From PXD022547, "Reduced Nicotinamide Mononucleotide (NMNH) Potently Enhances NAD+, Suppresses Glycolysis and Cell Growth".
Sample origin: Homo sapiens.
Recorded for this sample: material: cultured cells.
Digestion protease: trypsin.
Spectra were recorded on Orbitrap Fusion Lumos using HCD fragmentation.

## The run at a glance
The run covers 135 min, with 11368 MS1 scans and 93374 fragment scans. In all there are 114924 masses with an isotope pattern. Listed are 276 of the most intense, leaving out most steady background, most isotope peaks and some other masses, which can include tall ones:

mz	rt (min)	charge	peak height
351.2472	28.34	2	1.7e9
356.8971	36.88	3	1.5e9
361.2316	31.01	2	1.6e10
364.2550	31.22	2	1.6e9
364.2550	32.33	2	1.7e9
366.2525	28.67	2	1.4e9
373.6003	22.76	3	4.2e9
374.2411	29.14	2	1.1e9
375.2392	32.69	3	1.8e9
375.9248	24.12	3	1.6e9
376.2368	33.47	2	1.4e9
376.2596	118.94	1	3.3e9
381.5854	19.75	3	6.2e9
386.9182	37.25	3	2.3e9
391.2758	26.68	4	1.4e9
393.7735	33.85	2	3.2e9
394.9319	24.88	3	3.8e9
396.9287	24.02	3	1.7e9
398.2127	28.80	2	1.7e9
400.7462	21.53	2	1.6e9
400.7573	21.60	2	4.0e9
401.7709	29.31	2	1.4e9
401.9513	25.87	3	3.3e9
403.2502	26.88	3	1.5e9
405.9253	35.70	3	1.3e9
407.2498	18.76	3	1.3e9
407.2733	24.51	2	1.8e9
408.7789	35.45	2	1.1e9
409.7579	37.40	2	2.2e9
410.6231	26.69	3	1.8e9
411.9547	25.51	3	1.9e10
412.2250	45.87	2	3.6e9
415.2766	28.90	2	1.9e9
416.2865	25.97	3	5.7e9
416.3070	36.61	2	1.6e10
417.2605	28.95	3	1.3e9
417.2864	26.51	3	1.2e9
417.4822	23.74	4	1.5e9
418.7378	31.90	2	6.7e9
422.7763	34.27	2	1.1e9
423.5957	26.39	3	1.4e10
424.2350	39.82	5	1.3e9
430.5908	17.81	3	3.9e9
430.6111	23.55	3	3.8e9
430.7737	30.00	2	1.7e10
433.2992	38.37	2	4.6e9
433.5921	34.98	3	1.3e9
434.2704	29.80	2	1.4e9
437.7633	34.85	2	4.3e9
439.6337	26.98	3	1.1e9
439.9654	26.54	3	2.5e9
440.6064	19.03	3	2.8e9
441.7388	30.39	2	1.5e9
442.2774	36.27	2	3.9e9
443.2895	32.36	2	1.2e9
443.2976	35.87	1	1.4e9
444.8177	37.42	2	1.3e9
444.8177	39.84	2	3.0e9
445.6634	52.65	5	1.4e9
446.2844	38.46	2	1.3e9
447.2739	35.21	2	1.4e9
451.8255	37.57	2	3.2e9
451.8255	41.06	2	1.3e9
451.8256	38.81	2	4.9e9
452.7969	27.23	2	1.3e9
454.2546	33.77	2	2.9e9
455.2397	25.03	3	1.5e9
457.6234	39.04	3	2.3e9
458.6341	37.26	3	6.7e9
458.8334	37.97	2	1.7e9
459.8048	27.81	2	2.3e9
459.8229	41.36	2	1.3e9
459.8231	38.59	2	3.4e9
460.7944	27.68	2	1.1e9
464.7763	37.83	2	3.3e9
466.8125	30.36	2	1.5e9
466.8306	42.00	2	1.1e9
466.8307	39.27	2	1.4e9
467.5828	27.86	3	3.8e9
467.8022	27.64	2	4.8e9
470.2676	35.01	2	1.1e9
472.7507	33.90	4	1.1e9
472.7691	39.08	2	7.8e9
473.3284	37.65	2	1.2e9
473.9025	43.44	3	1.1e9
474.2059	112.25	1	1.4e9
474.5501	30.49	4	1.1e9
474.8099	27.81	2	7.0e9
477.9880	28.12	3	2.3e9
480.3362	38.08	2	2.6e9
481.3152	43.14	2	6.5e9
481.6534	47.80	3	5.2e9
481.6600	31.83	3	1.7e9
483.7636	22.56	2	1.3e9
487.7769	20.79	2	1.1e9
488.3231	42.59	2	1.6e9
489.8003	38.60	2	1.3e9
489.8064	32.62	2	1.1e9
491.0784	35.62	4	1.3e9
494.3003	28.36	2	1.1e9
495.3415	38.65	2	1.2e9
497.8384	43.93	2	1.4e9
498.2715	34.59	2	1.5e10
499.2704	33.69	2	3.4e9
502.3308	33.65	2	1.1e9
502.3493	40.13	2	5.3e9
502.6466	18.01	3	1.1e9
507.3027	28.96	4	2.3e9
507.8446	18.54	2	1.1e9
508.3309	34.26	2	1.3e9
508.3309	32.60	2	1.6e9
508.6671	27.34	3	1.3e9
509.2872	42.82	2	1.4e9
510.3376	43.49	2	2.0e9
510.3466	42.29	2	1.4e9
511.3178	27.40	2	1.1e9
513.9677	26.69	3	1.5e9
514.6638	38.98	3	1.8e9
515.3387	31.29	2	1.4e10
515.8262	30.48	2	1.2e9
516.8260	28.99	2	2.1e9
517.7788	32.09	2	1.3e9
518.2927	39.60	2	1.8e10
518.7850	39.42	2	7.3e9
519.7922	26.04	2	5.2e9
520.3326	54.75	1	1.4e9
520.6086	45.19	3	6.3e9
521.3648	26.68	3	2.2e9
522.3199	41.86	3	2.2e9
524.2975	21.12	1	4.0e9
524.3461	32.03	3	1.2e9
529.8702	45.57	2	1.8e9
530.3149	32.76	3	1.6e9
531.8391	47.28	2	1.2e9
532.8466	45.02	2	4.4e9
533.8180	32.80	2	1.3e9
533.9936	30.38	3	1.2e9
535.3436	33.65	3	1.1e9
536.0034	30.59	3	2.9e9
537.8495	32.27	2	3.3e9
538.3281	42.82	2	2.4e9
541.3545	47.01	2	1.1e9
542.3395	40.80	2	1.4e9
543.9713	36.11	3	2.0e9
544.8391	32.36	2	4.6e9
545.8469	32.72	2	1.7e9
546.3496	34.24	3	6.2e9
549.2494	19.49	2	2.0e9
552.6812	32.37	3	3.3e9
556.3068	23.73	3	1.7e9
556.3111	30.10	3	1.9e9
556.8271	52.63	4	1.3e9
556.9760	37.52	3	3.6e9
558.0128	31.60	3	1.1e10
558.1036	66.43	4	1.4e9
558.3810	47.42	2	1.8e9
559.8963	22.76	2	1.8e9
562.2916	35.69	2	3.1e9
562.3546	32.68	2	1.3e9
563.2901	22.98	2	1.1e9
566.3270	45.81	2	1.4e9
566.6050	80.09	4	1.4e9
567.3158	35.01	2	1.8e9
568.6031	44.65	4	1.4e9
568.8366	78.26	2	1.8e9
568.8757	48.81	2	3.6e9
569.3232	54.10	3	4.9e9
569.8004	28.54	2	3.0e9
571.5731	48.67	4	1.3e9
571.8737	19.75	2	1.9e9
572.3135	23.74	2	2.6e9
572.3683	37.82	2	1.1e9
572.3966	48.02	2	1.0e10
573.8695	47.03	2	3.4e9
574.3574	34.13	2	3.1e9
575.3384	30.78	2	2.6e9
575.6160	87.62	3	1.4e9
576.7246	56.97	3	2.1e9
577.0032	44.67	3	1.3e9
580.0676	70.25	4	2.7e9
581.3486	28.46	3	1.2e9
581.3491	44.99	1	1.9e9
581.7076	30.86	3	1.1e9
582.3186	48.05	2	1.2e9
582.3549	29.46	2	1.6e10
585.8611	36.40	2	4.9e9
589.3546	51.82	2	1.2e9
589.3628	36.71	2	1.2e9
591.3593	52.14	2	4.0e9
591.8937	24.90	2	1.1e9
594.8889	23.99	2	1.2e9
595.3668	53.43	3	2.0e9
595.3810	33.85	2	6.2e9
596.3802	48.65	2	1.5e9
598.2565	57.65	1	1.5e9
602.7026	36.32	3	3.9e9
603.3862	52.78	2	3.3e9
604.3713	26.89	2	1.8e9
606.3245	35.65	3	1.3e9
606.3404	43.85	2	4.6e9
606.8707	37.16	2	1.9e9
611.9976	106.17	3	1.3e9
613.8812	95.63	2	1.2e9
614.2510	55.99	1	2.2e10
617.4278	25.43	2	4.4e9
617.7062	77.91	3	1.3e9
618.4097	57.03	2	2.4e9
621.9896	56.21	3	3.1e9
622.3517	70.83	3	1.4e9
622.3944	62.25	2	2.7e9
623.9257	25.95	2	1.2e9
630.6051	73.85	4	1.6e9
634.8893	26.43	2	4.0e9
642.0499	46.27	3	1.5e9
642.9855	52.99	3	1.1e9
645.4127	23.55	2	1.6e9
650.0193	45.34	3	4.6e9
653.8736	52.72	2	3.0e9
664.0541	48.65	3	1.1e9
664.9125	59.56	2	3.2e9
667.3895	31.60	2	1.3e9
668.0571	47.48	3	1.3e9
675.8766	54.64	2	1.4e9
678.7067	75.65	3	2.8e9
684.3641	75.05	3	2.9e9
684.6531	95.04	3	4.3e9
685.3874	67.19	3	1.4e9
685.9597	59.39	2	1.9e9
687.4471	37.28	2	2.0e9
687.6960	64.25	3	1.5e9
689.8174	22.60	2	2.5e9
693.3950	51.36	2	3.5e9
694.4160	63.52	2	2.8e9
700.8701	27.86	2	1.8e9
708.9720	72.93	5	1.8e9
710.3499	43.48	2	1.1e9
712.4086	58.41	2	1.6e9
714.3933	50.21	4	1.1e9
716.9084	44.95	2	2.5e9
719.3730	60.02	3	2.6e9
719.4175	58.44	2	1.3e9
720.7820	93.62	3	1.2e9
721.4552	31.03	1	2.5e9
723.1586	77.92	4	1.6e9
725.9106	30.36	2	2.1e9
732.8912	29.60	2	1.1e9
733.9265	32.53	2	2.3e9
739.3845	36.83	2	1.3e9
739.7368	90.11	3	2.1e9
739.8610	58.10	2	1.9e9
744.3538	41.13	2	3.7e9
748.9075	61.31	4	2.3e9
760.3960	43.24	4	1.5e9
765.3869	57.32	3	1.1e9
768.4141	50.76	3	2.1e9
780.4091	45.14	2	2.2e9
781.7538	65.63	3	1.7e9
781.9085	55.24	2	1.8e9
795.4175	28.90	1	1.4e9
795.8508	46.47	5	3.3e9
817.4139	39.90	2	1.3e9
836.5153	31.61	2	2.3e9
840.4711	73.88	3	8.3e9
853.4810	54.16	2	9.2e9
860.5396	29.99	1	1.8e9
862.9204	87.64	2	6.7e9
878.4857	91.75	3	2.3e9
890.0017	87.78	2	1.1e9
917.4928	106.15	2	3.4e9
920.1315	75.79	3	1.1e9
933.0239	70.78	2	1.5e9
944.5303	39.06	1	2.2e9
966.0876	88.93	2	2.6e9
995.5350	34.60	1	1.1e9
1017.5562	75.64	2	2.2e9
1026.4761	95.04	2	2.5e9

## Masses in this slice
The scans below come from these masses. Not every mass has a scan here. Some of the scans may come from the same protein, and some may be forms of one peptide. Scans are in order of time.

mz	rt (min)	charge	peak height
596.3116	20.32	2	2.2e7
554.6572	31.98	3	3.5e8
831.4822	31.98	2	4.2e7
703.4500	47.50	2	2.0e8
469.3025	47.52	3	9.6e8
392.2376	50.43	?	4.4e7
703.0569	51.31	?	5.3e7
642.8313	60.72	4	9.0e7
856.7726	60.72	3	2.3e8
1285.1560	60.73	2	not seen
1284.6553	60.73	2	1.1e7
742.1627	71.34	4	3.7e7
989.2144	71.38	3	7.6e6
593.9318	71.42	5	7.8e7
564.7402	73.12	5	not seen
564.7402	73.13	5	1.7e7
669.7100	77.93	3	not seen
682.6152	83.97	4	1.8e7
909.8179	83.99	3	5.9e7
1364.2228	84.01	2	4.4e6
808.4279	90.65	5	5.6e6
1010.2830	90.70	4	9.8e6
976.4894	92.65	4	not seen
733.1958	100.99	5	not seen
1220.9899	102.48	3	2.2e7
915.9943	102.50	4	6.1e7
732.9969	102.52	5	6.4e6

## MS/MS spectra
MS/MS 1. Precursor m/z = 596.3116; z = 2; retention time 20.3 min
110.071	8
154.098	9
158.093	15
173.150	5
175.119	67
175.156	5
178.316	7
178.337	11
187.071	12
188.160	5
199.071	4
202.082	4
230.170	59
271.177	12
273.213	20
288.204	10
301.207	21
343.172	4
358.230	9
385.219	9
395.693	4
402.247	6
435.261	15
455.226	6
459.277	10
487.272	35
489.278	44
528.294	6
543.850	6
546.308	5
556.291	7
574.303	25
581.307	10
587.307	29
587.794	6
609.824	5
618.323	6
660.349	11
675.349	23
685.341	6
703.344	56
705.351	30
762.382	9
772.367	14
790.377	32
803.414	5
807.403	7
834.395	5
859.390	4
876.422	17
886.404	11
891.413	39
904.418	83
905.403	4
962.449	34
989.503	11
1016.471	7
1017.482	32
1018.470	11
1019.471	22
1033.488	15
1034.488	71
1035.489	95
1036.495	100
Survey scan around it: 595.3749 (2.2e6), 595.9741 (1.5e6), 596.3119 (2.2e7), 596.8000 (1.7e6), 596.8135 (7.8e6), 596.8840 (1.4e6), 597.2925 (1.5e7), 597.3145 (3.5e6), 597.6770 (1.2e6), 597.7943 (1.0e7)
Fragment matches:
158.093 → y1-NH3
175.119 → y1
187.071 → GE internal
202.082 → SN internal
230.170 → intact tag
271.177 → y2-NH3
273.213 → a1
288.204 → y2
301.207 → b1
358.230 → b2
385.219 → y3-NH3
402.247 → y3
459.277 → a3
487.272 → b3
489.278 → y4
546.308 → a4
556.291 → b4-H2O
574.303 → b4
587.307 → p-H2O^2
587.794 → p-NH3^2
618.323 → y5
675.349 → a5
685.341 → b5-H2O
703.344 → b5
705.351 → y6
762.382 → a6
772.367 → b6-H2O
790.377 → b6
834.395 → y7
876.422 → a7
886.404 → b7-H2O
891.413 → y8
904.418 → b7
Peptide: (tmt)-AGESESNLR (prob. 0.99)

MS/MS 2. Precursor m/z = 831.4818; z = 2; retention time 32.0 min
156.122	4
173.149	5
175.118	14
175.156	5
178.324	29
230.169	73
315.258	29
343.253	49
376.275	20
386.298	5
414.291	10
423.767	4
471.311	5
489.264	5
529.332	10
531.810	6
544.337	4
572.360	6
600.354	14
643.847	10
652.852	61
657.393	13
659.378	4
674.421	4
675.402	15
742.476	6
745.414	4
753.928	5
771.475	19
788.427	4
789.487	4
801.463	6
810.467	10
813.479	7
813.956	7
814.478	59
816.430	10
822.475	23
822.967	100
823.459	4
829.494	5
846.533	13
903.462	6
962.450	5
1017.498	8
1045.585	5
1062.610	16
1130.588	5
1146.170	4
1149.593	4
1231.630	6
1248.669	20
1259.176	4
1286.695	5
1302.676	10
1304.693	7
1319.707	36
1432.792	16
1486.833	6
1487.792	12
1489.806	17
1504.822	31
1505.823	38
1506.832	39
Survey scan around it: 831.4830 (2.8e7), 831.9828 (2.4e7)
Fragment matches:
230.169 → intact tag
315.258 → a1
343.253 → b1
376.275 → y1
386.298 → a2
414.291 → b2
423.767 → y5^2
471.311 → b3
531.810 → y7^2
572.360 → a4
600.354 → b4
643.847 → b10^2
742.476 → y4-NH3
816.430 → b6
822.475 → p-H2O^2
822.967 → p-NH3^2
846.533 → y5
903.462 → b7
1017.498 → b8
1045.585 → y7-NH3
1062.610 → y7
1130.588 → b9
1248.669 → y9
1286.695 → b10
1302.676 → y10-NH3
1319.707 → y10
Peptide: (tmt)-LAGESESNLRK(tmt) (prob. 0.99)

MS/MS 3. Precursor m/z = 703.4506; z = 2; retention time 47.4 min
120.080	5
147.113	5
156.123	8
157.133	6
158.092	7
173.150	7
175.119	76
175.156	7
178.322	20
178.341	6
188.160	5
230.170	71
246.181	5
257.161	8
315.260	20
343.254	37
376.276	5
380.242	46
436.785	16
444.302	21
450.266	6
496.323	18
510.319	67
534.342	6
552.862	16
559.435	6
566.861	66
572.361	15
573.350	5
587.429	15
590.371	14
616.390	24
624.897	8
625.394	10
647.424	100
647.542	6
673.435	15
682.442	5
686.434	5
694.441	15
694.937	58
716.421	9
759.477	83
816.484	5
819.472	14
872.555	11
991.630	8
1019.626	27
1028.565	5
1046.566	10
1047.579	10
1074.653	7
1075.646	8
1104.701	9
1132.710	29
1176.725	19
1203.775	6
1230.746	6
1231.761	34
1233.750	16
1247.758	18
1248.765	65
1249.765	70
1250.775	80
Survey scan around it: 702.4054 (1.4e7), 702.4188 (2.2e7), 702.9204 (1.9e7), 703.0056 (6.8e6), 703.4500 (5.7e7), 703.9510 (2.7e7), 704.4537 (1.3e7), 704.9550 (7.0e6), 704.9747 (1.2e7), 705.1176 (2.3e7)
Fragment matches:
120.080 → imm F
158.092 → y1-NH3
175.119 → y1
230.170 → intact tag
257.161 → y2-NH3
436.785 → b4^2
510.319 → b5^2
534.342 → y4
559.435 → a1
566.861 → b6^2
587.429 → b1
616.390 → b7^2
647.424 → y5
694.441 → p-H2O^2
694.937 → p-NH3^2
759.477 → b3
819.472 → y7
872.555 → b4
991.630 → a5
1019.626 → b5
1132.710 → b6
Peptide: (tmt)-K(tmt)GDIFLVR (prob. 0.99)

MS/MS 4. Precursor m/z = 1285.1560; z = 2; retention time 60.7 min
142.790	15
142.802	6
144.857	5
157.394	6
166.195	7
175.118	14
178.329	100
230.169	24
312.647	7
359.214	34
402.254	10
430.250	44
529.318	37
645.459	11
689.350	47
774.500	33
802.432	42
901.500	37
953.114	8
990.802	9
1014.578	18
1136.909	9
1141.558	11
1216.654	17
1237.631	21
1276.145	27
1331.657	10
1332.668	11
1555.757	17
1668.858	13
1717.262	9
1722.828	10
Fragment matches:
175.118 → y1
230.169 → intact tag
359.214 → b1
402.254 → a2
430.250 → b2
529.318 → b3
645.459 → y3
689.350 → b4
774.500 → y4
802.432 → b5
901.500 → b6
1014.578 → b7
1216.654 → b9
1237.631 → y8
1276.145 → p-NH3^2
1331.657 → b10
1332.668 → b10 13C
Peptide: (tmt)-EAVC(cam)IVLSDDTC(cam)SDEK(tmt)IR at M+1 (prob. 0.99)

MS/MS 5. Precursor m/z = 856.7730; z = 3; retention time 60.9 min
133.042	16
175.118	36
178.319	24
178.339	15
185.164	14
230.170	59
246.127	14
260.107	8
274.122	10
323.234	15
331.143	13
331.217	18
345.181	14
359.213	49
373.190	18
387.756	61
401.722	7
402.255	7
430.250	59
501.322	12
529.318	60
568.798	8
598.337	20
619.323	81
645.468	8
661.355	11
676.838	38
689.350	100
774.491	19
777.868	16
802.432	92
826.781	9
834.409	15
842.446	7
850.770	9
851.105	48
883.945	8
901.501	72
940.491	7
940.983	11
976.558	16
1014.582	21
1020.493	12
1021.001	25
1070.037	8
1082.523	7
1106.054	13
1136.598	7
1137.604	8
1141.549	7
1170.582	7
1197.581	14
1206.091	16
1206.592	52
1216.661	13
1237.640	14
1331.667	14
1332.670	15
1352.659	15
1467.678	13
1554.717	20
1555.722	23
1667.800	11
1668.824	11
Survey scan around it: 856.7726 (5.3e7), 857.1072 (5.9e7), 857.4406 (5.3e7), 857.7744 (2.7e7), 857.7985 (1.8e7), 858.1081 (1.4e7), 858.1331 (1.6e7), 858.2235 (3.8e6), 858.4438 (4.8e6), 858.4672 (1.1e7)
Fragment matches:
133.042 → imm C(cam)
175.118 → y1
230.170 → intact tag
246.127 → C(cam)I-CO internal
260.107 → VC(cam) internal
274.122 → C(cam)I internal
323.234 → y3^2
331.143 → AVC(cam) internal
331.217 → a1
359.213 → b1
373.190 → VC(cam)I internal
387.756 → y4^2
402.255 → a2
430.250 → b2
501.322 → a3
529.318 → b3
568.798 → y7^2
619.323 → y8^2
645.468 → y3
661.355 → a4
676.838 → y9^2
689.350 → b4
774.491 → y4
777.868 → y11^2
802.432 → b5
834.409 → y12^2
850.770 → p-H2O^3
851.105 → p-NH3^3
883.945 → y13^2
901.501 → b6
940.491 → y14^2
976.558 → y6
1014.582 → b7
1020.493 → y15^2
1021.001 → y15^2 13C
1070.037 → y16^2
1136.598 → y7
1137.604 → y7 13C
1197.581 → b17^2
1216.661 → b9
1237.640 → y8
1331.667 → b10
1332.670 → b10 13C
1352.659 → y9
1467.678 → y10
1554.717 → y11
1555.722 → y11 13C
1667.800 → y12
Peptide: (tmt)-EAVC(cam)IVLSDDTC(cam)SDEK(tmt)IR (prob. 0.99)

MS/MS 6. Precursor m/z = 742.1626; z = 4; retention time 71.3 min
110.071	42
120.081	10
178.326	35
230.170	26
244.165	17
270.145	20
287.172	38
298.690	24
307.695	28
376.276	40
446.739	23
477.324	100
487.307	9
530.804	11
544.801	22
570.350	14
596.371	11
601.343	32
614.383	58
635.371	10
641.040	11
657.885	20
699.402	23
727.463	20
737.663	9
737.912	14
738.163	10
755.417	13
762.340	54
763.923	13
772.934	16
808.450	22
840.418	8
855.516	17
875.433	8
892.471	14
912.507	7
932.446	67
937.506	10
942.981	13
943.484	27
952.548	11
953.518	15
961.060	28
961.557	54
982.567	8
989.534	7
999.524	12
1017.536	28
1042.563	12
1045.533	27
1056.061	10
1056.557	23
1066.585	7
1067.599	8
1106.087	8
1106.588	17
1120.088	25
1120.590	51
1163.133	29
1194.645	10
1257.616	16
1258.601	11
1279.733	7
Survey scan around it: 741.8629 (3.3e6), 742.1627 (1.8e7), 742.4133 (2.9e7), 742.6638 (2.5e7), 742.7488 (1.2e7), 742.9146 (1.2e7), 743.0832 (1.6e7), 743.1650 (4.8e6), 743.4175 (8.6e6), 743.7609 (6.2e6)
Fragment matches:
110.071 → imm H
120.081 → imm F
230.170 → intact tag
298.690 → y3-H2O^2
307.695 → y3^2
376.276 → y1
477.324 → y2
570.350 → y13^3
596.371 → y3-H2O
614.383 → y3
641.040 → y15^3
727.463 → y4
737.663 → p-H2O^4
737.912 → p-NH3^4
738.163 → p-NH3^4 13C
762.340 → b6
855.516 → y5
875.433 → b7
932.446 → b8
942.981 → b17^2
943.484 → b17^2 13C
952.548 → y15-NH3^2
961.060 → y15^2
961.557 → y15^2 13C
999.524 → b18^2
1017.536 → a9
1045.533 → b9
1056.061 → b19^2
1056.557 → b19^2 13C
1120.088 → b20^2
1120.590 → b20^2 13C
1257.616 → b11
Peptide: FDREVDIGIPDATGRLEILQIHTK(tmt) (prob. 0.99)

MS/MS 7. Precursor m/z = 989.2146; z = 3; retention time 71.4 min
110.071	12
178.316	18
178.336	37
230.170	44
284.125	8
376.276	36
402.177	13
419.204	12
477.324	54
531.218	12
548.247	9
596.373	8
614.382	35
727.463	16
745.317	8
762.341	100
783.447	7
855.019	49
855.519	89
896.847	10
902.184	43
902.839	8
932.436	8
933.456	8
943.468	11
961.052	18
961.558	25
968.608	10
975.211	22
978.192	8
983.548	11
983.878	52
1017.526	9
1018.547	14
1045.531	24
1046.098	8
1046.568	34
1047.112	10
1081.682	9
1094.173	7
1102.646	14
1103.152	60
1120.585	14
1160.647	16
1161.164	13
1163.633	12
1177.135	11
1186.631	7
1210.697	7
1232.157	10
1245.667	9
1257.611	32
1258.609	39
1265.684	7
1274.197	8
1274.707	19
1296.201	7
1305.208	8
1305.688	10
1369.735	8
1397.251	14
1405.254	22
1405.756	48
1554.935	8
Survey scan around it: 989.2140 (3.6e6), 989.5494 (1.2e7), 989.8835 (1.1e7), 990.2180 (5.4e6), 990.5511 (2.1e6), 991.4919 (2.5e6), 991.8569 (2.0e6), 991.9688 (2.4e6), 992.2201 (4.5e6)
Same neutral mass as scan 6, in a different charge state and at about the same time. Shared peaks include scan 6's b9, b11, y1, y2, y3, y4, y5 and y15^2.
Fragment matches:
110.071 → imm H
230.170 → intact tag
284.125 → PDA internal
376.276 → y1
402.177 → b3-NH3
419.204 → b3
477.324 → y2
531.218 → b4-NH3
548.247 → b4
596.373 → y3-H2O
614.382 → y3
727.463 → y4
745.317 → b6-NH3
762.341 → b6
855.019 → y13^2
855.519 → y5
932.436 → b8
961.052 → y15^2
961.558 → y15^2 13C
968.608 → y6
983.548 → p-NH3^3
1045.531 → b9
1046.098 → y17^2
1081.682 → y7
1102.646 → y18^2
1257.611 → b11
1258.609 → b11 13C
Peptide: FDREVDIGIPDATGRLEILQIHTK(tmt) (prob. 0.99)

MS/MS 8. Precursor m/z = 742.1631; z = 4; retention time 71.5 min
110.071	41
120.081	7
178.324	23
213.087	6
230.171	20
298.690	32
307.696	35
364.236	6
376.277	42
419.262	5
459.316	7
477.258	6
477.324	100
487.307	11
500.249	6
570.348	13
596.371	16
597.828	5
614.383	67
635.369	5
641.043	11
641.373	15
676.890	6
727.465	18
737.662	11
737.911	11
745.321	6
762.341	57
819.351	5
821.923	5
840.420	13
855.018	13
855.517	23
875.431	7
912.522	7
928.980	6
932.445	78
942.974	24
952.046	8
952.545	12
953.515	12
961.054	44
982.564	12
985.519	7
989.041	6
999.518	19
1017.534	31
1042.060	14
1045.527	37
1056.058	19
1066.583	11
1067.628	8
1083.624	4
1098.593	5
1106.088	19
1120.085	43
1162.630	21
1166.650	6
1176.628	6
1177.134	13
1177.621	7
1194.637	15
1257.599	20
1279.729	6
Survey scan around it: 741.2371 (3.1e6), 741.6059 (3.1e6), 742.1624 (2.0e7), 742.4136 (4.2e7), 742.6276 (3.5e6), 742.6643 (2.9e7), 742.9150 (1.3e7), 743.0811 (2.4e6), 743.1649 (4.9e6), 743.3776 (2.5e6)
Same neutral mass as scan 7, in a different charge state and at about the same time. The peaks in common include scan 7's b11, y1, y2, y3, y4, y5, y13^2 and y15^2.
Fragment matches:
110.071 → imm H
120.081 → imm F
213.087 → PD internal
230.171 → intact tag
298.690 → y3-H2O^2
307.696 → y3^2
364.236 → y4^2
376.277 → y1
419.262 → y5-H2O^2
459.316 → y2-H2O
477.324 → y2
500.249 → DREV internal
570.348 → y13^3
596.371 → y3-H2O
614.383 → y3
641.043 → y15^3
641.373 → y15^3 13C
727.465 → y4
737.662 → p-H2O^4
737.911 → p-NH3^4
745.321 → b6-NH3
762.341 → b6
821.923 → b15^2
855.018 → y13^2
855.517 → y5
875.431 → b7
912.522 → y14^2
932.445 → b8
942.974 → b17^2
952.046 → y15-H2O^2
952.545 → y15-NH3^2
961.054 → y15^2
999.518 → b18^2
1017.534 → a9
1045.527 → b9
1056.058 → b19^2
1120.085 → b20^2
1176.628 → b21^2
1177.134 → b21^2 13C
1257.599 → b11
Peptide: FDREVDIGIPDATGRLEILQIHTK(tmt) (prob. 0.99)

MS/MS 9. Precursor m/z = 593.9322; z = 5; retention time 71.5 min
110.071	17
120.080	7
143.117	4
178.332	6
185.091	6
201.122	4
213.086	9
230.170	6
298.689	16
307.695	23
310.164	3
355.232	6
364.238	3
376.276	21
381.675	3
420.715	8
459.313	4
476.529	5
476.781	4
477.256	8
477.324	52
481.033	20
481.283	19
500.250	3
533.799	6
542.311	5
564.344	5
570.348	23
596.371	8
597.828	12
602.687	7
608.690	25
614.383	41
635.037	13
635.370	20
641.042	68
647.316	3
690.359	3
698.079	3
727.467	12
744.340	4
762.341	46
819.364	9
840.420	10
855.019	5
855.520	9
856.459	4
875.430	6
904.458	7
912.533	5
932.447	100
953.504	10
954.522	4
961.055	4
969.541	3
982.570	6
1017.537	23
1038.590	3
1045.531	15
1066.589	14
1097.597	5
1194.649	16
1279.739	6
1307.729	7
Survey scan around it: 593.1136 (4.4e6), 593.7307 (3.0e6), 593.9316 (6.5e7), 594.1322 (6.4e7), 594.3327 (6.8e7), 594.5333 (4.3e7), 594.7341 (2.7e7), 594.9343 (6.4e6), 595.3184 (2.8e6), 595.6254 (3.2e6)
The same neutral mass as scan 8, in a different charge state and at about the same time. Recurring here: scan 8's y4, y4^2, y5, y13^2, y13^3, y14^2, y15^2 and y15^3.
Fragment matches:
110.071 → imm H
120.080 → imm F
185.091 → PD-CO internal
213.086 → PD internal
230.170 → intact tag
298.689 → y3-H2O^2
307.695 → y3^2
355.232 → y4-H2O^2
364.238 → y4^2
376.276 → y1
381.675 → b6^2
459.313 → y2-H2O
477.324 → y2
500.250 → DREV internal
570.348 → y13^3
596.371 → y3-H2O
608.690 → y14^3
614.383 → y3
641.042 → y15^3
647.316 → b5
727.467 → y4
762.341 → b6
855.019 → y13^2
855.520 → y5
875.430 → b7
904.458 → a8
912.533 → y14^2
932.447 → b8
961.055 → y15^2
1017.537 → a9
1045.531 → b9
Peptide: FDREVDIGIPDATGRLEILQIHTK(tmt) (prob. 0.99)

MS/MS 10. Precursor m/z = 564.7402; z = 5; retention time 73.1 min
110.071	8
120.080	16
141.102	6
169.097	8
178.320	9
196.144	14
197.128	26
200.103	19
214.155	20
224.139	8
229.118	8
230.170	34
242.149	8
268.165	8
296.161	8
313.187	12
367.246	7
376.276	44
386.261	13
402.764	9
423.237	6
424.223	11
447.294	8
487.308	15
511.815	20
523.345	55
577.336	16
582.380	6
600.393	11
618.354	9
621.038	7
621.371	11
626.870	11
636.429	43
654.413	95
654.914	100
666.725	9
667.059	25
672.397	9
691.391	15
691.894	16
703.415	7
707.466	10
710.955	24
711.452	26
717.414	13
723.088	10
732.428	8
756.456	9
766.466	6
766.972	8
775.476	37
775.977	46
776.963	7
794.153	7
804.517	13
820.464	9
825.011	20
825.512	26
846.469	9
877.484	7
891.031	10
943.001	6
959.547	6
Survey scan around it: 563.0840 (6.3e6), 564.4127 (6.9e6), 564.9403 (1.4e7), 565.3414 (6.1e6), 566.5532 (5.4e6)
Fragment matches:
110.071 → imm H
120.080 → imm F
141.102 → PA-CO internal
169.097 → PA internal
200.103 → AQ internal
214.155 → a2
224.139 → b2-H2O
229.118 → VE internal
230.170 → intact tag
242.149 → b2
296.161 → b3-NH3
313.187 → b3
367.246 → PLR internal
376.276 → y1
402.764 → y5^2
423.237 → b4-H2O
424.223 → b4-NH3
447.294 → b6-H2O^2
487.308 → K(tmt)E internal
511.815 → b7-H2O^2
523.345 → y2
577.336 → b8-H2O^2
582.380 → IK(tmt)E-H2O internal
600.393 → IK(tmt)E internal
618.354 → K(tmt)EM internal
626.870 → b9-H2O^2
636.429 → y3
654.413 → y9^2
654.914 → y9^2 13C
672.397 → PLRHPA internal
691.391 → b10-H2O^2
691.894 → b10-H2O^2 13C
707.466 → y4
710.955 → y10^2
711.452 → y10^2 13C
717.414 → K(tmt)EMV internal
766.466 → y11-H2O^2
766.972 → y11-H2O^2 13C
775.476 → y11^2
775.977 → y11^2 13C
804.517 → y5
825.011 → y12^2
825.512 → y12^2 13C
Peptide: QLAQIK(tmt)EMVELPLRHPALFK(tmt) (prob. 0.99)

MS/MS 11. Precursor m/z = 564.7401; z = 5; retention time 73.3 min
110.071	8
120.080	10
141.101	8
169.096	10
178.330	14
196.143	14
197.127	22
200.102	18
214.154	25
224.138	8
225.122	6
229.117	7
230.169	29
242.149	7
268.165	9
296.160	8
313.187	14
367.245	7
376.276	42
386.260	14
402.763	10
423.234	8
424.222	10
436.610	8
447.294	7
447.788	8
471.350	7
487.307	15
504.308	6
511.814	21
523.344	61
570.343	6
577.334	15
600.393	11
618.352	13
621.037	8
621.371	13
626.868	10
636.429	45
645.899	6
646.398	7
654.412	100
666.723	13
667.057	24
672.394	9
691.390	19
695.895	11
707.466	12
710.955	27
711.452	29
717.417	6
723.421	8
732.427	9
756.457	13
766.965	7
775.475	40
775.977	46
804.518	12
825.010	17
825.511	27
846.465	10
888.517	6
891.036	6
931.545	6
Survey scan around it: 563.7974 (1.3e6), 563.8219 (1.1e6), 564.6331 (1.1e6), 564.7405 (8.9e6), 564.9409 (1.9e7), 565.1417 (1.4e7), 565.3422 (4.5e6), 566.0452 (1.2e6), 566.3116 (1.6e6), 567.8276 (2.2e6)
The same precursor as scan 10 and at about the same time. Shared peaks include that scan's y3, y4, y5, y5^2, y9^2, y10^2, y11^2 and y12^2.
Fragment matches:
110.071 → imm H
120.080 → imm F
141.101 → PA-CO internal
169.096 → PA internal
200.102 → AQ internal
214.154 → a2
224.138 → b2-H2O
225.122 → b2-NH3
229.117 → VE internal
230.169 → intact tag
242.149 → b2
296.160 → b3-NH3
313.187 → b3
367.245 → PLR internal
376.276 → y1
402.763 → y5^2
423.234 → b4-H2O
424.222 → b4-NH3
436.610 → y9^3
447.294 → b6-H2O^2
447.788 → b6-NH3^2
471.350 → IK(tmt) internal
487.307 → K(tmt)E internal
504.308 → PLRH internal
511.814 → b7-H2O^2
523.344 → y2
577.334 → b8-H2O^2
600.393 → IK(tmt)E internal
618.352 → K(tmt)EM internal
626.868 → b9-H2O^2
636.429 → y3
645.899 → y9-NH3^2
646.398 → y9-NH3^2 13C
654.412 → y9^2
672.394 → PLRHPA internal
691.390 → b10-H2O^2
707.466 → y4
710.955 → y10^2
711.452 → y10^2 13C
717.417 → K(tmt)EMV internal
766.965 → y11-NH3^2
775.475 → y11^2
775.977 → y11^2 13C
804.518 → y5
825.010 → y12^2
825.511 → y12^2 13C
931.545 → b14-NH3^2
Peptide: QLAQIK(tmt)EMVELPLRHPALFK(tmt) (prob. 0.99)

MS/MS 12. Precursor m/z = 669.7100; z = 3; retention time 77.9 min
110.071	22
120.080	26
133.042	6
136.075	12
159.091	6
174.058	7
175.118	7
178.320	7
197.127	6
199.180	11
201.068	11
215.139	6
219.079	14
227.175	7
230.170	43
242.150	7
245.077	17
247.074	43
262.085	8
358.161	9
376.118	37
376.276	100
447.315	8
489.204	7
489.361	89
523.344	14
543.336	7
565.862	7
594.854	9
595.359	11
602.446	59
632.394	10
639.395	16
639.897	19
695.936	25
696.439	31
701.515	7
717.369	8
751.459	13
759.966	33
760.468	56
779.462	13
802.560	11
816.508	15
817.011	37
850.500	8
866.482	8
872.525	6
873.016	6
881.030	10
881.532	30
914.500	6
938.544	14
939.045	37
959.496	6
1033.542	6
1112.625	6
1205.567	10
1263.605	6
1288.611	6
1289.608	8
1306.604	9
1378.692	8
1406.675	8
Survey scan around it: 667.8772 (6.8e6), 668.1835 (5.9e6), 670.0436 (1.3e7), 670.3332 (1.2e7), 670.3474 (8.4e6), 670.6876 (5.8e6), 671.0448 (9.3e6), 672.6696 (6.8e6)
Fragment matches:
120.080 → imm F
199.180 → LL-CO internal
219.079 → a2
227.175 → LL internal
230.170 → intact tag
242.150 → LQ internal
245.077 → DE internal
247.074 → b2
358.161 → DEL internal
376.118 → b3
376.276 → y1
489.204 → b4
489.361 → y2
565.862 → y8^2
602.446 → y3
639.395 → y9^2
639.897 → y9^2 13C
695.936 → y10^2
696.439 → y10^2 13C
701.515 → y4
751.459 → y11-NH3^2
759.966 → y11^2
760.468 → y11^2 13C
802.560 → y5
816.508 → y12^2
881.030 → y13^2
938.544 → y14^2
1205.567 → b10
1288.611 → b11-H2O
1289.608 → b11-H2O 13C
1306.604 → b11
Peptide: MDELQLFRGDTVLLK(tmt) (prob. 0.99)

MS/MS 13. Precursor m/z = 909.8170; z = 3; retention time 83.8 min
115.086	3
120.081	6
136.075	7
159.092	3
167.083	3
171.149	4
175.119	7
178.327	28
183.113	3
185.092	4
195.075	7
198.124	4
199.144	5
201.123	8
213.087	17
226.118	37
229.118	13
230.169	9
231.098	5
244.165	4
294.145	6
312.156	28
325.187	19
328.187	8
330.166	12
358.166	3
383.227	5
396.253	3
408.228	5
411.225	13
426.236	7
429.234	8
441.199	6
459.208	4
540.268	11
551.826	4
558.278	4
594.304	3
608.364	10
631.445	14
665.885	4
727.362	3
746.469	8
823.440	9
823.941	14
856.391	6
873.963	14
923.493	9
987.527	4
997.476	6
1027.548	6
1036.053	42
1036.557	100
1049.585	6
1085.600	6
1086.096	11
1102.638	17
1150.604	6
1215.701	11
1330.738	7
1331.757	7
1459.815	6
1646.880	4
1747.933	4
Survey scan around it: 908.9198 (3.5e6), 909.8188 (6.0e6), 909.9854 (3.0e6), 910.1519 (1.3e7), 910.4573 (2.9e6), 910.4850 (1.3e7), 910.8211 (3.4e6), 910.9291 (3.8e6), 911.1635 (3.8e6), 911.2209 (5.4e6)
Fragment matches:
159.092 → imm W
171.149 → VV-CO internal
175.119 → y1
183.113 → TV-H2O internal
198.124 → PQ-CO internal
199.144 → VV internal
201.123 → TV internal
213.087 → b2-H2O
226.118 → PQ internal
229.118 → VE internal
230.169 → intact tag
231.098 → b2
312.156 → b3-H2O
325.187 → VPQ internal
328.187 → VVE internal
330.166 → b3
411.225 → b4-H2O
426.236 → PQVT internal
429.234 → b4
540.268 → b5-H2O
551.826 → y8^2
558.278 → b5
608.364 → y9^2
631.445 → y3
665.885 → y10^2
746.469 → y4
823.440 → y12^2
823.941 → y12^2 13C
873.963 → y13^2
923.493 → y14^2
987.527 → y15^2
1027.548 → y16-NH3^2
1036.053 → y16^2
1036.557 → y16^2 13C
1085.600 → y17^2
1086.096 → y17^2 13C
1102.638 → y8
1330.738 → y10
1459.815 → y11
Peptide: ETVVEVPQVTWEDIGGLEDVK(tmt)R (prob. 0.99)

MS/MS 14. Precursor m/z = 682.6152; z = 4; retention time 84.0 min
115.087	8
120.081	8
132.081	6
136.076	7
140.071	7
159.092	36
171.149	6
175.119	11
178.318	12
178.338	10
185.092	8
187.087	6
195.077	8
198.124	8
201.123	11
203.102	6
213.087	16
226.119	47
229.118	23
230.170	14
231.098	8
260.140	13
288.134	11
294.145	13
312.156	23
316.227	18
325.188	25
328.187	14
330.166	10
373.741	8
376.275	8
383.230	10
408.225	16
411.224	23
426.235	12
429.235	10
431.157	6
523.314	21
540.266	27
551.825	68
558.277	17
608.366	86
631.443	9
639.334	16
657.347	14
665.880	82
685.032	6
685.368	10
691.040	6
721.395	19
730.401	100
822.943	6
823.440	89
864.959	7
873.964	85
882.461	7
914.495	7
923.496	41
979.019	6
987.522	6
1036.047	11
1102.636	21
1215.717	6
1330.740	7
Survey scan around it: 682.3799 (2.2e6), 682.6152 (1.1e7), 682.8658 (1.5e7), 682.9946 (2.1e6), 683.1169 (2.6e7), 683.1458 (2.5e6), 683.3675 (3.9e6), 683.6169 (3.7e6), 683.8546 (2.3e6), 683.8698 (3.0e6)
The same neutral mass as scan 13, at another charge and at about the same time. The peaks in common include that scan's y9^2, y10, y10^2, y12^2, y13^2, y14^2, y15^2 and y16^2.
Fragment matches:
159.092 → imm W
175.119 → y1
198.124 → PQ-CO internal
201.123 → TV internal
203.102 → a2
213.087 → b2-H2O
226.119 → PQ internal
229.118 → VE internal
230.170 → intact tag
231.098 → b2
260.140 → TW-CO internal
288.134 → TW internal
312.156 → b3-H2O
316.227 → y3^2
325.188 → VPQ internal
328.187 → VVE internal
330.166 → b3
373.741 → y4^2
411.224 → b4-H2O
426.235 → PQVT internal
429.235 → b4
431.157 → WED internal
523.314 → y7^2
540.266 → b5-H2O
551.825 → y8^2
558.277 → b5
608.366 → y9^2
631.443 → y3
639.334 → b6-H2O
657.347 → b6
665.880 → y10^2
691.040 → y16^3
721.395 → y11-H2O^2
730.401 → y11^2
823.440 → y12^2
864.959 → y13-H2O^2
873.964 → y13^2
882.461 → b8
914.495 → y14-H2O^2
923.496 → y14^2
979.019 → y15-NH3^2
987.522 → y15^2
1036.047 → y16^2
1102.636 → y8
1215.717 → y9
1330.740 → y10
Peptide: ETVVEVPQVTWEDIGGLEDVK(tmt)R (prob. 0.99)

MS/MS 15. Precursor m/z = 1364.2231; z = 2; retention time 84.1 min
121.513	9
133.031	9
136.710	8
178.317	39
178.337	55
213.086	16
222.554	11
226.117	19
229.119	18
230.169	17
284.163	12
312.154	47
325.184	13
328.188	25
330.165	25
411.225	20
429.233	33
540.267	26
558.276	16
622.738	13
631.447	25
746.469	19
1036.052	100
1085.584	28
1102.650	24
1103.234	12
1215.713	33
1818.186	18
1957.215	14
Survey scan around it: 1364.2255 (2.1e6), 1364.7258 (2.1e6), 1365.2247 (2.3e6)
Same neutral mass as scan 14, at another charge and at about the same time. Recurring here: that scan's b3, b4, b5, y3, y8, y9 and y16^2.
Fragment matches:
213.086 → b2-H2O
226.117 → PQ internal
229.119 → VE internal
230.169 → intact tag
312.154 → b3-H2O
325.184 → VPQ internal
328.188 → VVE internal
330.165 → b3
411.225 → b4-H2O
429.233 → b4
540.267 → b5-H2O
558.276 → b5
631.447 → y3
746.469 → y4
1036.052 → y16^2
1085.584 → y17^2
1102.650 → y8
1215.713 → y9
Peptide: ETVVEVPQVTWEDIGGLEDVK(tmt)R (prob. 0.90)

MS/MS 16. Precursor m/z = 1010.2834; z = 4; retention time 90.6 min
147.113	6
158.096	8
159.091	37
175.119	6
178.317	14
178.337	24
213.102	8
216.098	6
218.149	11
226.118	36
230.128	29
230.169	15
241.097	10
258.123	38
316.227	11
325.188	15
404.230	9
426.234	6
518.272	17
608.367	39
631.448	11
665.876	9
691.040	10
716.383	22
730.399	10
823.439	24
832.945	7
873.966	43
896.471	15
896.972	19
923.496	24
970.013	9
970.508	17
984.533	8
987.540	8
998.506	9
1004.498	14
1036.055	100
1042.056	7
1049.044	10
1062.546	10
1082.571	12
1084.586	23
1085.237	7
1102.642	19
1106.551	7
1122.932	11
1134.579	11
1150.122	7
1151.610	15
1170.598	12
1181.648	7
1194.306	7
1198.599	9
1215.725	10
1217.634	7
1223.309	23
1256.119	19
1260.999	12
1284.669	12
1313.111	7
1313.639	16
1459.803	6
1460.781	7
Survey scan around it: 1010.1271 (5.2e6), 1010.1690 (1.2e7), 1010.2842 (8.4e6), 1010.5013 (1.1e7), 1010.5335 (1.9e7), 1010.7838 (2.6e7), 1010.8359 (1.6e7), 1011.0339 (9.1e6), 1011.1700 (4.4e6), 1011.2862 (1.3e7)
Relative to scan 14, the neutral mass is about 1310.67 Da heavier. Shared peaks include scan 14's y10^2, y11^2, y12^2, y13^2, y14^2, y15^2, y16^2 and y16^3.
Fragment matches:
159.091 → imm W
175.119 → y1
216.098 → SQ internal
226.118 → PQ internal
230.128 → a2
230.169 → intact tag
258.123 → b2
316.227 → y3^2
325.188 → VPQ internal
426.234 → PQVT internal
608.367 → y9^2
631.448 → y3
665.876 → y10^2
691.040 → y16^3
730.399 → y11^2
823.439 → y12^2
873.966 → y13^2
923.496 → y14^2
987.540 → y15^2
1036.055 → y16^2
1084.586 → y27^3
1102.642 → y8
1150.122 → y18^2
1151.610 → y29^3
1194.306 → y30^3
1215.725 → y9
1223.309 → y31^3
1260.999 → y32^3
1284.669 → y33^3
1459.803 → y11
Peptide: WALSQSNPSALRETVVEVPQVTWEDIGGLEDVK(tmt)R (prob. 0.99)

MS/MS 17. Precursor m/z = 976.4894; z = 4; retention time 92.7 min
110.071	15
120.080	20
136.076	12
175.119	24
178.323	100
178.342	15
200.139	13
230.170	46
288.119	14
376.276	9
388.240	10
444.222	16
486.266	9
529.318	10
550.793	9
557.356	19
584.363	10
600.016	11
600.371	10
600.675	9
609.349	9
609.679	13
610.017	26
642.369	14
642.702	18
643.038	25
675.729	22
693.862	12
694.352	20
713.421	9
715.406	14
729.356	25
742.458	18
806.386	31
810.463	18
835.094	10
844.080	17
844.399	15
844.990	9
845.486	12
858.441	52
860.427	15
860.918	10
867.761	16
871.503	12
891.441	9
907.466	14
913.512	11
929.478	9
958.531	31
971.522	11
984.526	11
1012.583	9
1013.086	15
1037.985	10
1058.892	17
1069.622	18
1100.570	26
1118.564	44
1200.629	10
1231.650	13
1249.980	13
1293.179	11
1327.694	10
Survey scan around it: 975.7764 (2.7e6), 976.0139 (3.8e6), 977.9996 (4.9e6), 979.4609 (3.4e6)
Fragment matches:
110.071 → imm H
175.119 → y1
230.170 → intact tag
288.119 → SEA internal
529.318 → b3
742.458 → y7
806.386 → b21^3
844.080 → b22^3
858.441 → b6
867.761 → b23^3
871.503 → y8
891.441 → b24^3
958.531 → y9
971.522 → b7
1037.985 → b17^2
1100.570 → b8
1118.564 → y10
1231.650 → y11
1327.694 → b10
Peptide: (tmt)-LADDVDLEQVAN(deam)ETHGHVGADLAALC(cam)SEAALQAIR (prob. 0.75)

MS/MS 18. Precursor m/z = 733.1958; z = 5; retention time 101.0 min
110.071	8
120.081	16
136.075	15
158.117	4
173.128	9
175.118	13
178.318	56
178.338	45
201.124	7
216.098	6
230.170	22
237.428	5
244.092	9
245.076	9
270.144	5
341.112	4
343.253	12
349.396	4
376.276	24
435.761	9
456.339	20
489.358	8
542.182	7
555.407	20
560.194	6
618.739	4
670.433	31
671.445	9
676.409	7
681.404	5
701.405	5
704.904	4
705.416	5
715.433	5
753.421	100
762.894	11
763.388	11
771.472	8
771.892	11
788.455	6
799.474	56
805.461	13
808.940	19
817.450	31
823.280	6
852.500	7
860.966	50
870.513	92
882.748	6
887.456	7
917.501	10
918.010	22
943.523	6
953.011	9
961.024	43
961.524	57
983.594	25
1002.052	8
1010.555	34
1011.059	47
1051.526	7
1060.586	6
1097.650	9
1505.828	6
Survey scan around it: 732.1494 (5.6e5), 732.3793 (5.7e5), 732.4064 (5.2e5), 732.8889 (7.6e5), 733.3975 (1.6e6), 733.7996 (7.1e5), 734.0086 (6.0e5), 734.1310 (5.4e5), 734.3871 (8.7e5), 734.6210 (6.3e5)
Fragment matches:
120.081 → imm F
173.128 → SL-CO internal
175.118 → y1
201.124 → SL internal
216.098 → SQ internal
230.170 → intact tag
244.092 → NE internal
245.076 → DE internal
343.253 → b1
456.339 → b2
555.407 → b3
670.433 → b4
676.409 → y5
704.904 → y9^2
753.421 → y10^2
799.474 → b5
805.461 → y6
808.940 → y11-NH3^2
817.450 → y11^2
852.500 → b6-H2O
860.966 → y12^2
870.513 → b6
917.501 → y13^2
918.010 → y13^2 13C
961.024 → y14^2
961.524 → y14^2 13C
983.594 → b7
1002.052 → y15-NH3^2
1010.555 → y15^2
1011.059 → y15^2 13C
1051.526 → y8
1097.650 → b8
1505.828 → y10
Peptide: (tmt)-LIVDEAINEDNSVVSLSQPK(tmt)MDELQLFR at M+1 (prob. 0.95)

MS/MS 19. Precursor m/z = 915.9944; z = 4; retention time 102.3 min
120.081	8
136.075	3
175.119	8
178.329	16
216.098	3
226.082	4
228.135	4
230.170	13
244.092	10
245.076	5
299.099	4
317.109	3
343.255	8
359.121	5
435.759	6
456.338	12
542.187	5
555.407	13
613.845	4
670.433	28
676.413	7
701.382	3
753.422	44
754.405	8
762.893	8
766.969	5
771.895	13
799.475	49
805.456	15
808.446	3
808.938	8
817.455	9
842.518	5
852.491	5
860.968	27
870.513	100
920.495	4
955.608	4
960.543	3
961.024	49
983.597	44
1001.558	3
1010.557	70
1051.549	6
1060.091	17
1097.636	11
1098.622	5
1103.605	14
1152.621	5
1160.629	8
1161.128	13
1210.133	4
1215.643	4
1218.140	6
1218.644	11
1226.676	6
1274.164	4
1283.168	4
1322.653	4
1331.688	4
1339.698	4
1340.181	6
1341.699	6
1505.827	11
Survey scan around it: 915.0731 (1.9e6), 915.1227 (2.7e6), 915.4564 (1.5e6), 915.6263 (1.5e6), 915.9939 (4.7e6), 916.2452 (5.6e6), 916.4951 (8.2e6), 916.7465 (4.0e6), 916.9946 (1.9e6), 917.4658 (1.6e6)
Fragment matches:
120.081 → imm F
175.119 → y1
216.098 → SQ internal
226.082 → NE-H2O internal
228.135 → IN internal
230.170 → intact tag
244.092 → NE internal
245.076 → DE internal
299.099 → DNS-H2O internal
317.109 → DNS internal
343.255 → b1
359.121 → NED internal
456.338 → b2
555.407 → b3
670.433 → b4
676.413 → y5
701.382 → PK(tmt)MD internal
753.422 → y10^2
799.475 → b5
805.456 → y6
808.446 → y11-H2O^2
808.938 → y11-NH3^2
817.455 → y11^2
842.518 → a6
860.968 → y12^2
870.513 → b6
955.608 → a7
961.024 → y14^2
983.597 → b7
1001.558 → y15-H2O^2
1010.557 → y15^2
1060.091 → y16^2
1097.636 → b8
1103.605 → y17^2
1160.629 → y18^2
1161.128 → y18^2 13C
1218.140 → y19^2
1218.644 → y19^2 13C
1226.676 → b9
1339.698 → y21^2
1341.699 → b10
1505.827 → y10
Peptide: (tmt)-LIVDEAINEDNSVVSLSQPK(tmt)MDELQLFR (prob. 0.99)

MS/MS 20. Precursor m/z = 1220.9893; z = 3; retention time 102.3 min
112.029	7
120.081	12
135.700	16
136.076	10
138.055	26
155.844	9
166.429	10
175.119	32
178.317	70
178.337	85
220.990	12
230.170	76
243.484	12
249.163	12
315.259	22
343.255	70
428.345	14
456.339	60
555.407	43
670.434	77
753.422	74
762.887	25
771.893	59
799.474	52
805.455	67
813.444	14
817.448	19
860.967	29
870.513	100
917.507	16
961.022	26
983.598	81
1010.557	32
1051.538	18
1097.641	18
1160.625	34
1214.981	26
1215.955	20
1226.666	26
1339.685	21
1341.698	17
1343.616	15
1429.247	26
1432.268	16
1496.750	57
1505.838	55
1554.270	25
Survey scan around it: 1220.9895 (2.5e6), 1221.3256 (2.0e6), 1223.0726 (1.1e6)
The same neutral mass as scan 19, in a different charge state and at about the same time. Recurring here: scan 19's y10, y10^2, y11^2, y12^2, y14^2, y15^2, y18^2 and y21^2.
Fragment matches:
120.081 → imm F
175.119 → y1
230.170 → intact tag
315.259 → a1
343.255 → b1
428.345 → a2
456.339 → b2
555.407 → b3
670.434 → b4
753.422 → y10^2
799.474 → b5
805.455 → y6
817.448 → y11^2
860.967 → y12^2
870.513 → b6
917.507 → y13^2
961.022 → y14^2
983.598 → b7
1010.557 → y15^2
1097.641 → b8
1160.625 → y18^2
1214.981 → p-H2O^3
1339.685 → y21^2
1341.698 → b10
1505.838 → y10
Peptide: (tmt)-LIVDEAINEDNSVVSLSQPK(tmt)MDELQLFR (prob. 0.99)

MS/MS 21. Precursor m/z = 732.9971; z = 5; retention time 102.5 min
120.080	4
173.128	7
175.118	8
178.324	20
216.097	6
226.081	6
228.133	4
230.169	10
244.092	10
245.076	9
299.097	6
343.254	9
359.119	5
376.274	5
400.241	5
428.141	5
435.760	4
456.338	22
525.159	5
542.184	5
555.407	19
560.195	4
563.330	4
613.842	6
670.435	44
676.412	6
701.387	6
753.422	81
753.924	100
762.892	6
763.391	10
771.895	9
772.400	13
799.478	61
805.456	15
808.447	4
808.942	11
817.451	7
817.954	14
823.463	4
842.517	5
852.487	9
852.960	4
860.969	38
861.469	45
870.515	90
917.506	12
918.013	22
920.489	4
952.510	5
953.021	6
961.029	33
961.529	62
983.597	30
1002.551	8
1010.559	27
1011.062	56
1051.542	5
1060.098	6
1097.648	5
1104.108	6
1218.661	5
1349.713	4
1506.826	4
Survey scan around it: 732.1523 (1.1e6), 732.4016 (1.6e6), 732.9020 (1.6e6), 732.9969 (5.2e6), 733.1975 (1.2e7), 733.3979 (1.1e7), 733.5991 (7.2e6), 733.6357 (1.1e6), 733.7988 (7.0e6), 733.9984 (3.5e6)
Same neutral mass as scan 19, in a different charge state and at about the same time. The peaks in common include scan 19's y5, y6, y10^2, y11^2, y12^2, y14^2, y15^2 and y16^2.
Fragment matches:
120.080 → imm F
175.118 → y1
216.097 → SQ internal
226.081 → NE-H2O internal
228.133 → IN internal
230.169 → intact tag
244.092 → NE internal
245.076 → DE internal
343.254 → b1
359.119 → NED internal
456.338 → b2
555.407 → b3
563.330 → y4
670.435 → b4
676.412 → y5
701.387 → PK(tmt)MD internal
753.422 → y10^2
753.924 → y10^2 13C
799.478 → b5
805.456 → y6
808.447 → y11-H2O^2
808.942 → y11-NH3^2
817.451 → y11^2
842.517 → a6
860.969 → y12^2
861.469 → y12^2 13C
870.515 → b6
917.506 → y13^2
918.013 → y13^2 13C
920.489 → y7
952.510 → y14-NH3^2
961.029 → y14^2
961.529 → y14^2 13C
983.597 → b7
1010.559 → y15^2
1011.062 → y15^2 13C
1060.098 → y16^2
1097.648 → b8
Peptide: (tmt)-LIVDEAINEDNSVVSLSQPK(tmt)MDELQLFR (prob. 0.99)

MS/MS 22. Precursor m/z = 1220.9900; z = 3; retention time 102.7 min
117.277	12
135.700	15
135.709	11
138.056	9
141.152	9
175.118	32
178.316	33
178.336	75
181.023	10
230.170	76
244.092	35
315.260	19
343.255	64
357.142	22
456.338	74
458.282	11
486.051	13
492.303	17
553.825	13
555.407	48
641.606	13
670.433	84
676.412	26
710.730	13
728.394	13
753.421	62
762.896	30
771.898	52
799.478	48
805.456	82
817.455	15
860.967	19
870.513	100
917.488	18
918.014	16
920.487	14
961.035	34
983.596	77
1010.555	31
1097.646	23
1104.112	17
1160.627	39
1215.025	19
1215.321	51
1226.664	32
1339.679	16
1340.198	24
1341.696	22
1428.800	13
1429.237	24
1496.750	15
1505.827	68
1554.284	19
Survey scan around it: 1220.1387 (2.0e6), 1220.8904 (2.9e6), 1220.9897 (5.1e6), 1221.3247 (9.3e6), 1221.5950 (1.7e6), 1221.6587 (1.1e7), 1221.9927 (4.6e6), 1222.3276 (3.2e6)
Same neutral mass as scan 19, at another charge and at about the same time. The peaks in common include scan 19's y10, y10^2, y11^2, y12^2, y14^2, y15^2, y18^2 and y21^2.
Fragment matches:
175.118 → y1
230.170 → intact tag
244.092 → NE internal
315.260 → a1
343.255 → b1
456.338 → b2
555.407 → b3
670.433 → b4
676.412 → y5
753.421 → y10^2
799.478 → b5
805.456 → y6
817.455 → y11^2
860.967 → y12^2
870.513 → b6
920.487 → y7
961.035 → y14^2
983.596 → b7
1010.555 → y15^2
1097.646 → b8
1160.627 → y18^2
1215.321 → p-NH3^3
1226.664 → b9
1339.679 → y21^2
1341.696 → b10
1505.827 → y10
Peptide: (tmt)-LIVDEAINEDNSVVSLSQPK(tmt)MDELQLFR (prob. 0.99)

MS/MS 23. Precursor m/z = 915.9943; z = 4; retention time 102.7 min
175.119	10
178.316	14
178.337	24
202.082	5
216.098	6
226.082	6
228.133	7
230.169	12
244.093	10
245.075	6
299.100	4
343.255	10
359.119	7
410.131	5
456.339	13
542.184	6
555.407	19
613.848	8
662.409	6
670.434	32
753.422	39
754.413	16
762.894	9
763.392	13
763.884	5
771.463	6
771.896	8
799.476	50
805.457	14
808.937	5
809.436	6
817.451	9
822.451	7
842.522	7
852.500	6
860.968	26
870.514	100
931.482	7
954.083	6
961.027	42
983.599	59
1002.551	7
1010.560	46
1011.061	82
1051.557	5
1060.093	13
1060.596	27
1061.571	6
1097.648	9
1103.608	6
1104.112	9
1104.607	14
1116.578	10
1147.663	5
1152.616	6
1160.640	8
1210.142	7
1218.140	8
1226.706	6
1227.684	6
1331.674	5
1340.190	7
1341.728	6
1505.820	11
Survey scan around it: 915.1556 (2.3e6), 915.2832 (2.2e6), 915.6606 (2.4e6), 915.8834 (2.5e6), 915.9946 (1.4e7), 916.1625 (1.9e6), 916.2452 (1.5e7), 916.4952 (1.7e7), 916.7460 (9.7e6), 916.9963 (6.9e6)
Same neutral mass as scan 22, in a different charge state and at about the same time. Recurring here: that scan's y1, y6, y10^2, y11^2, y12^2, y14^2, y15^2 and y18^2.
Fragment matches:
175.119 → y1
202.082 → NS internal
216.098 → SQ internal
226.082 → NE-H2O internal
228.133 → IN internal
230.169 → intact tag
244.093 → NE internal
245.075 → DE internal
343.255 → b1
359.119 → NED internal
456.339 → b2
555.407 → b3
670.434 → b4
753.422 → y10^2
799.476 → b5
805.457 → y6
808.937 → y11-NH3^2
809.436 → y11-NH3^2 13C
817.451 → y11^2
842.522 → a6
852.500 → b6-H2O
860.968 → y12^2
870.514 → b6
961.027 → y14^2
983.599 → b7
1010.560 → y15^2
1011.061 → y15^2 13C
1060.093 → y16^2
1060.596 → y16^2 13C
1097.648 → b8
1103.608 → y17^2
1104.112 → y17^2 13C
1104.607 → y17^2 13C2
1160.640 → y18^2
1218.140 → y19^2
Peptide: (tmt)-LIVDEAINEDNSVVSLSQPK(tmt)MDELQLFR (prob. 0.99)

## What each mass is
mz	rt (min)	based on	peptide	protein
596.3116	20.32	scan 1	(tmt)-AGESESNLR	VCP
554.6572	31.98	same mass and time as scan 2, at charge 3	(tmt)-LAGESESNLRK(tmt)	VCP
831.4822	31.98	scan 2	(tmt)-LAGESESNLRK(tmt)	VCP
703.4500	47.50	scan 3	(tmt)-K(tmt)GDIFLVR	VCP
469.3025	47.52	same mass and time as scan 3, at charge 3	(tmt)-K(tmt)GDIFLVR	VCP
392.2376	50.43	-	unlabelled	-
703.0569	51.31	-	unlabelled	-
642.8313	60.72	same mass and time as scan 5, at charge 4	(tmt)-EAVC(cam)IVLSDDTC(cam)SDEK(tmt)IR	VCP
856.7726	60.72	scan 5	(tmt)-EAVC(cam)IVLSDDTC(cam)SDEK(tmt)IR	VCP
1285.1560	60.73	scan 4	(tmt)-EAVC(cam)IVLSDDTC(cam)SDEK(tmt)IR at M+1	VCP
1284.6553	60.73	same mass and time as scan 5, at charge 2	(tmt)-EAVC(cam)IVLSDDTC(cam)SDEK(tmt)IR	VCP
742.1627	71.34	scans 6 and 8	FDREVDIGIPDATGRLEILQIHTK(tmt)	VCP
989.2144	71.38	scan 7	FDREVDIGIPDATGRLEILQIHTK(tmt)	VCP
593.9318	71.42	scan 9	FDREVDIGIPDATGRLEILQIHTK(tmt)	VCP
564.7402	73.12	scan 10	QLAQIK(tmt)EMVELPLRHPALFK(tmt)	VCP
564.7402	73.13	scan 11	QLAQIK(tmt)EMVELPLRHPALFK(tmt)	VCP
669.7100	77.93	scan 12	MDELQLFRGDTVLLK(tmt)	VCP
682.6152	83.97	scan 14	ETVVEVPQVTWEDIGGLEDVK(tmt)R	VCP
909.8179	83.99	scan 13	ETVVEVPQVTWEDIGGLEDVK(tmt)R	VCP
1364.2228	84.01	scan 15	ETVVEVPQVTWEDIGGLEDVK(tmt)R	VCP
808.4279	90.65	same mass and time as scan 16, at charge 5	WALSQSNPSALRETVVEVPQVTWEDIGGLEDVK(tmt)R	VCP
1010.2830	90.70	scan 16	WALSQSNPSALRETVVEVPQVTWEDIGGLEDVK(tmt)R	VCP
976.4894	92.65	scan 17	(tmt)-LADDVDLEQVAN(deam)ETHGHVGADLAALC(cam)SEAALQAIR (uncertain)	VCP, if the peptide is right
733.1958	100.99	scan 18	(tmt)-LIVDEAINEDNSVVSLSQPK(tmt)MDELQLFR at M+1	VCP
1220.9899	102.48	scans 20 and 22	(tmt)-LIVDEAINEDNSVVSLSQPK(tmt)MDELQLFR	VCP
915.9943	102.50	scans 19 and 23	(tmt)-LIVDEAINEDNSVVSLSQPK(tmt)MDELQLFR	VCP
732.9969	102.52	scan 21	(tmt)-LIVDEAINEDNSVVSLSQPK(tmt)MDELQLFR	VCP

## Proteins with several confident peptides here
- Scans 1, 2, 3, 4, 5, 6, 7, 8, 9, 10, 11, 12, 13, 14, 15, 16, 18, 19, 20, 21, 22 and 23: 10 peptides of Transitional endoplasmic reticulum ATPase (VCP, P55072). These scans cover residues 26-60, 66-83, 148-155, 212-231, 278-288, 363-386 and 454-487 of its 806 residues. Scan 17 may belong here too.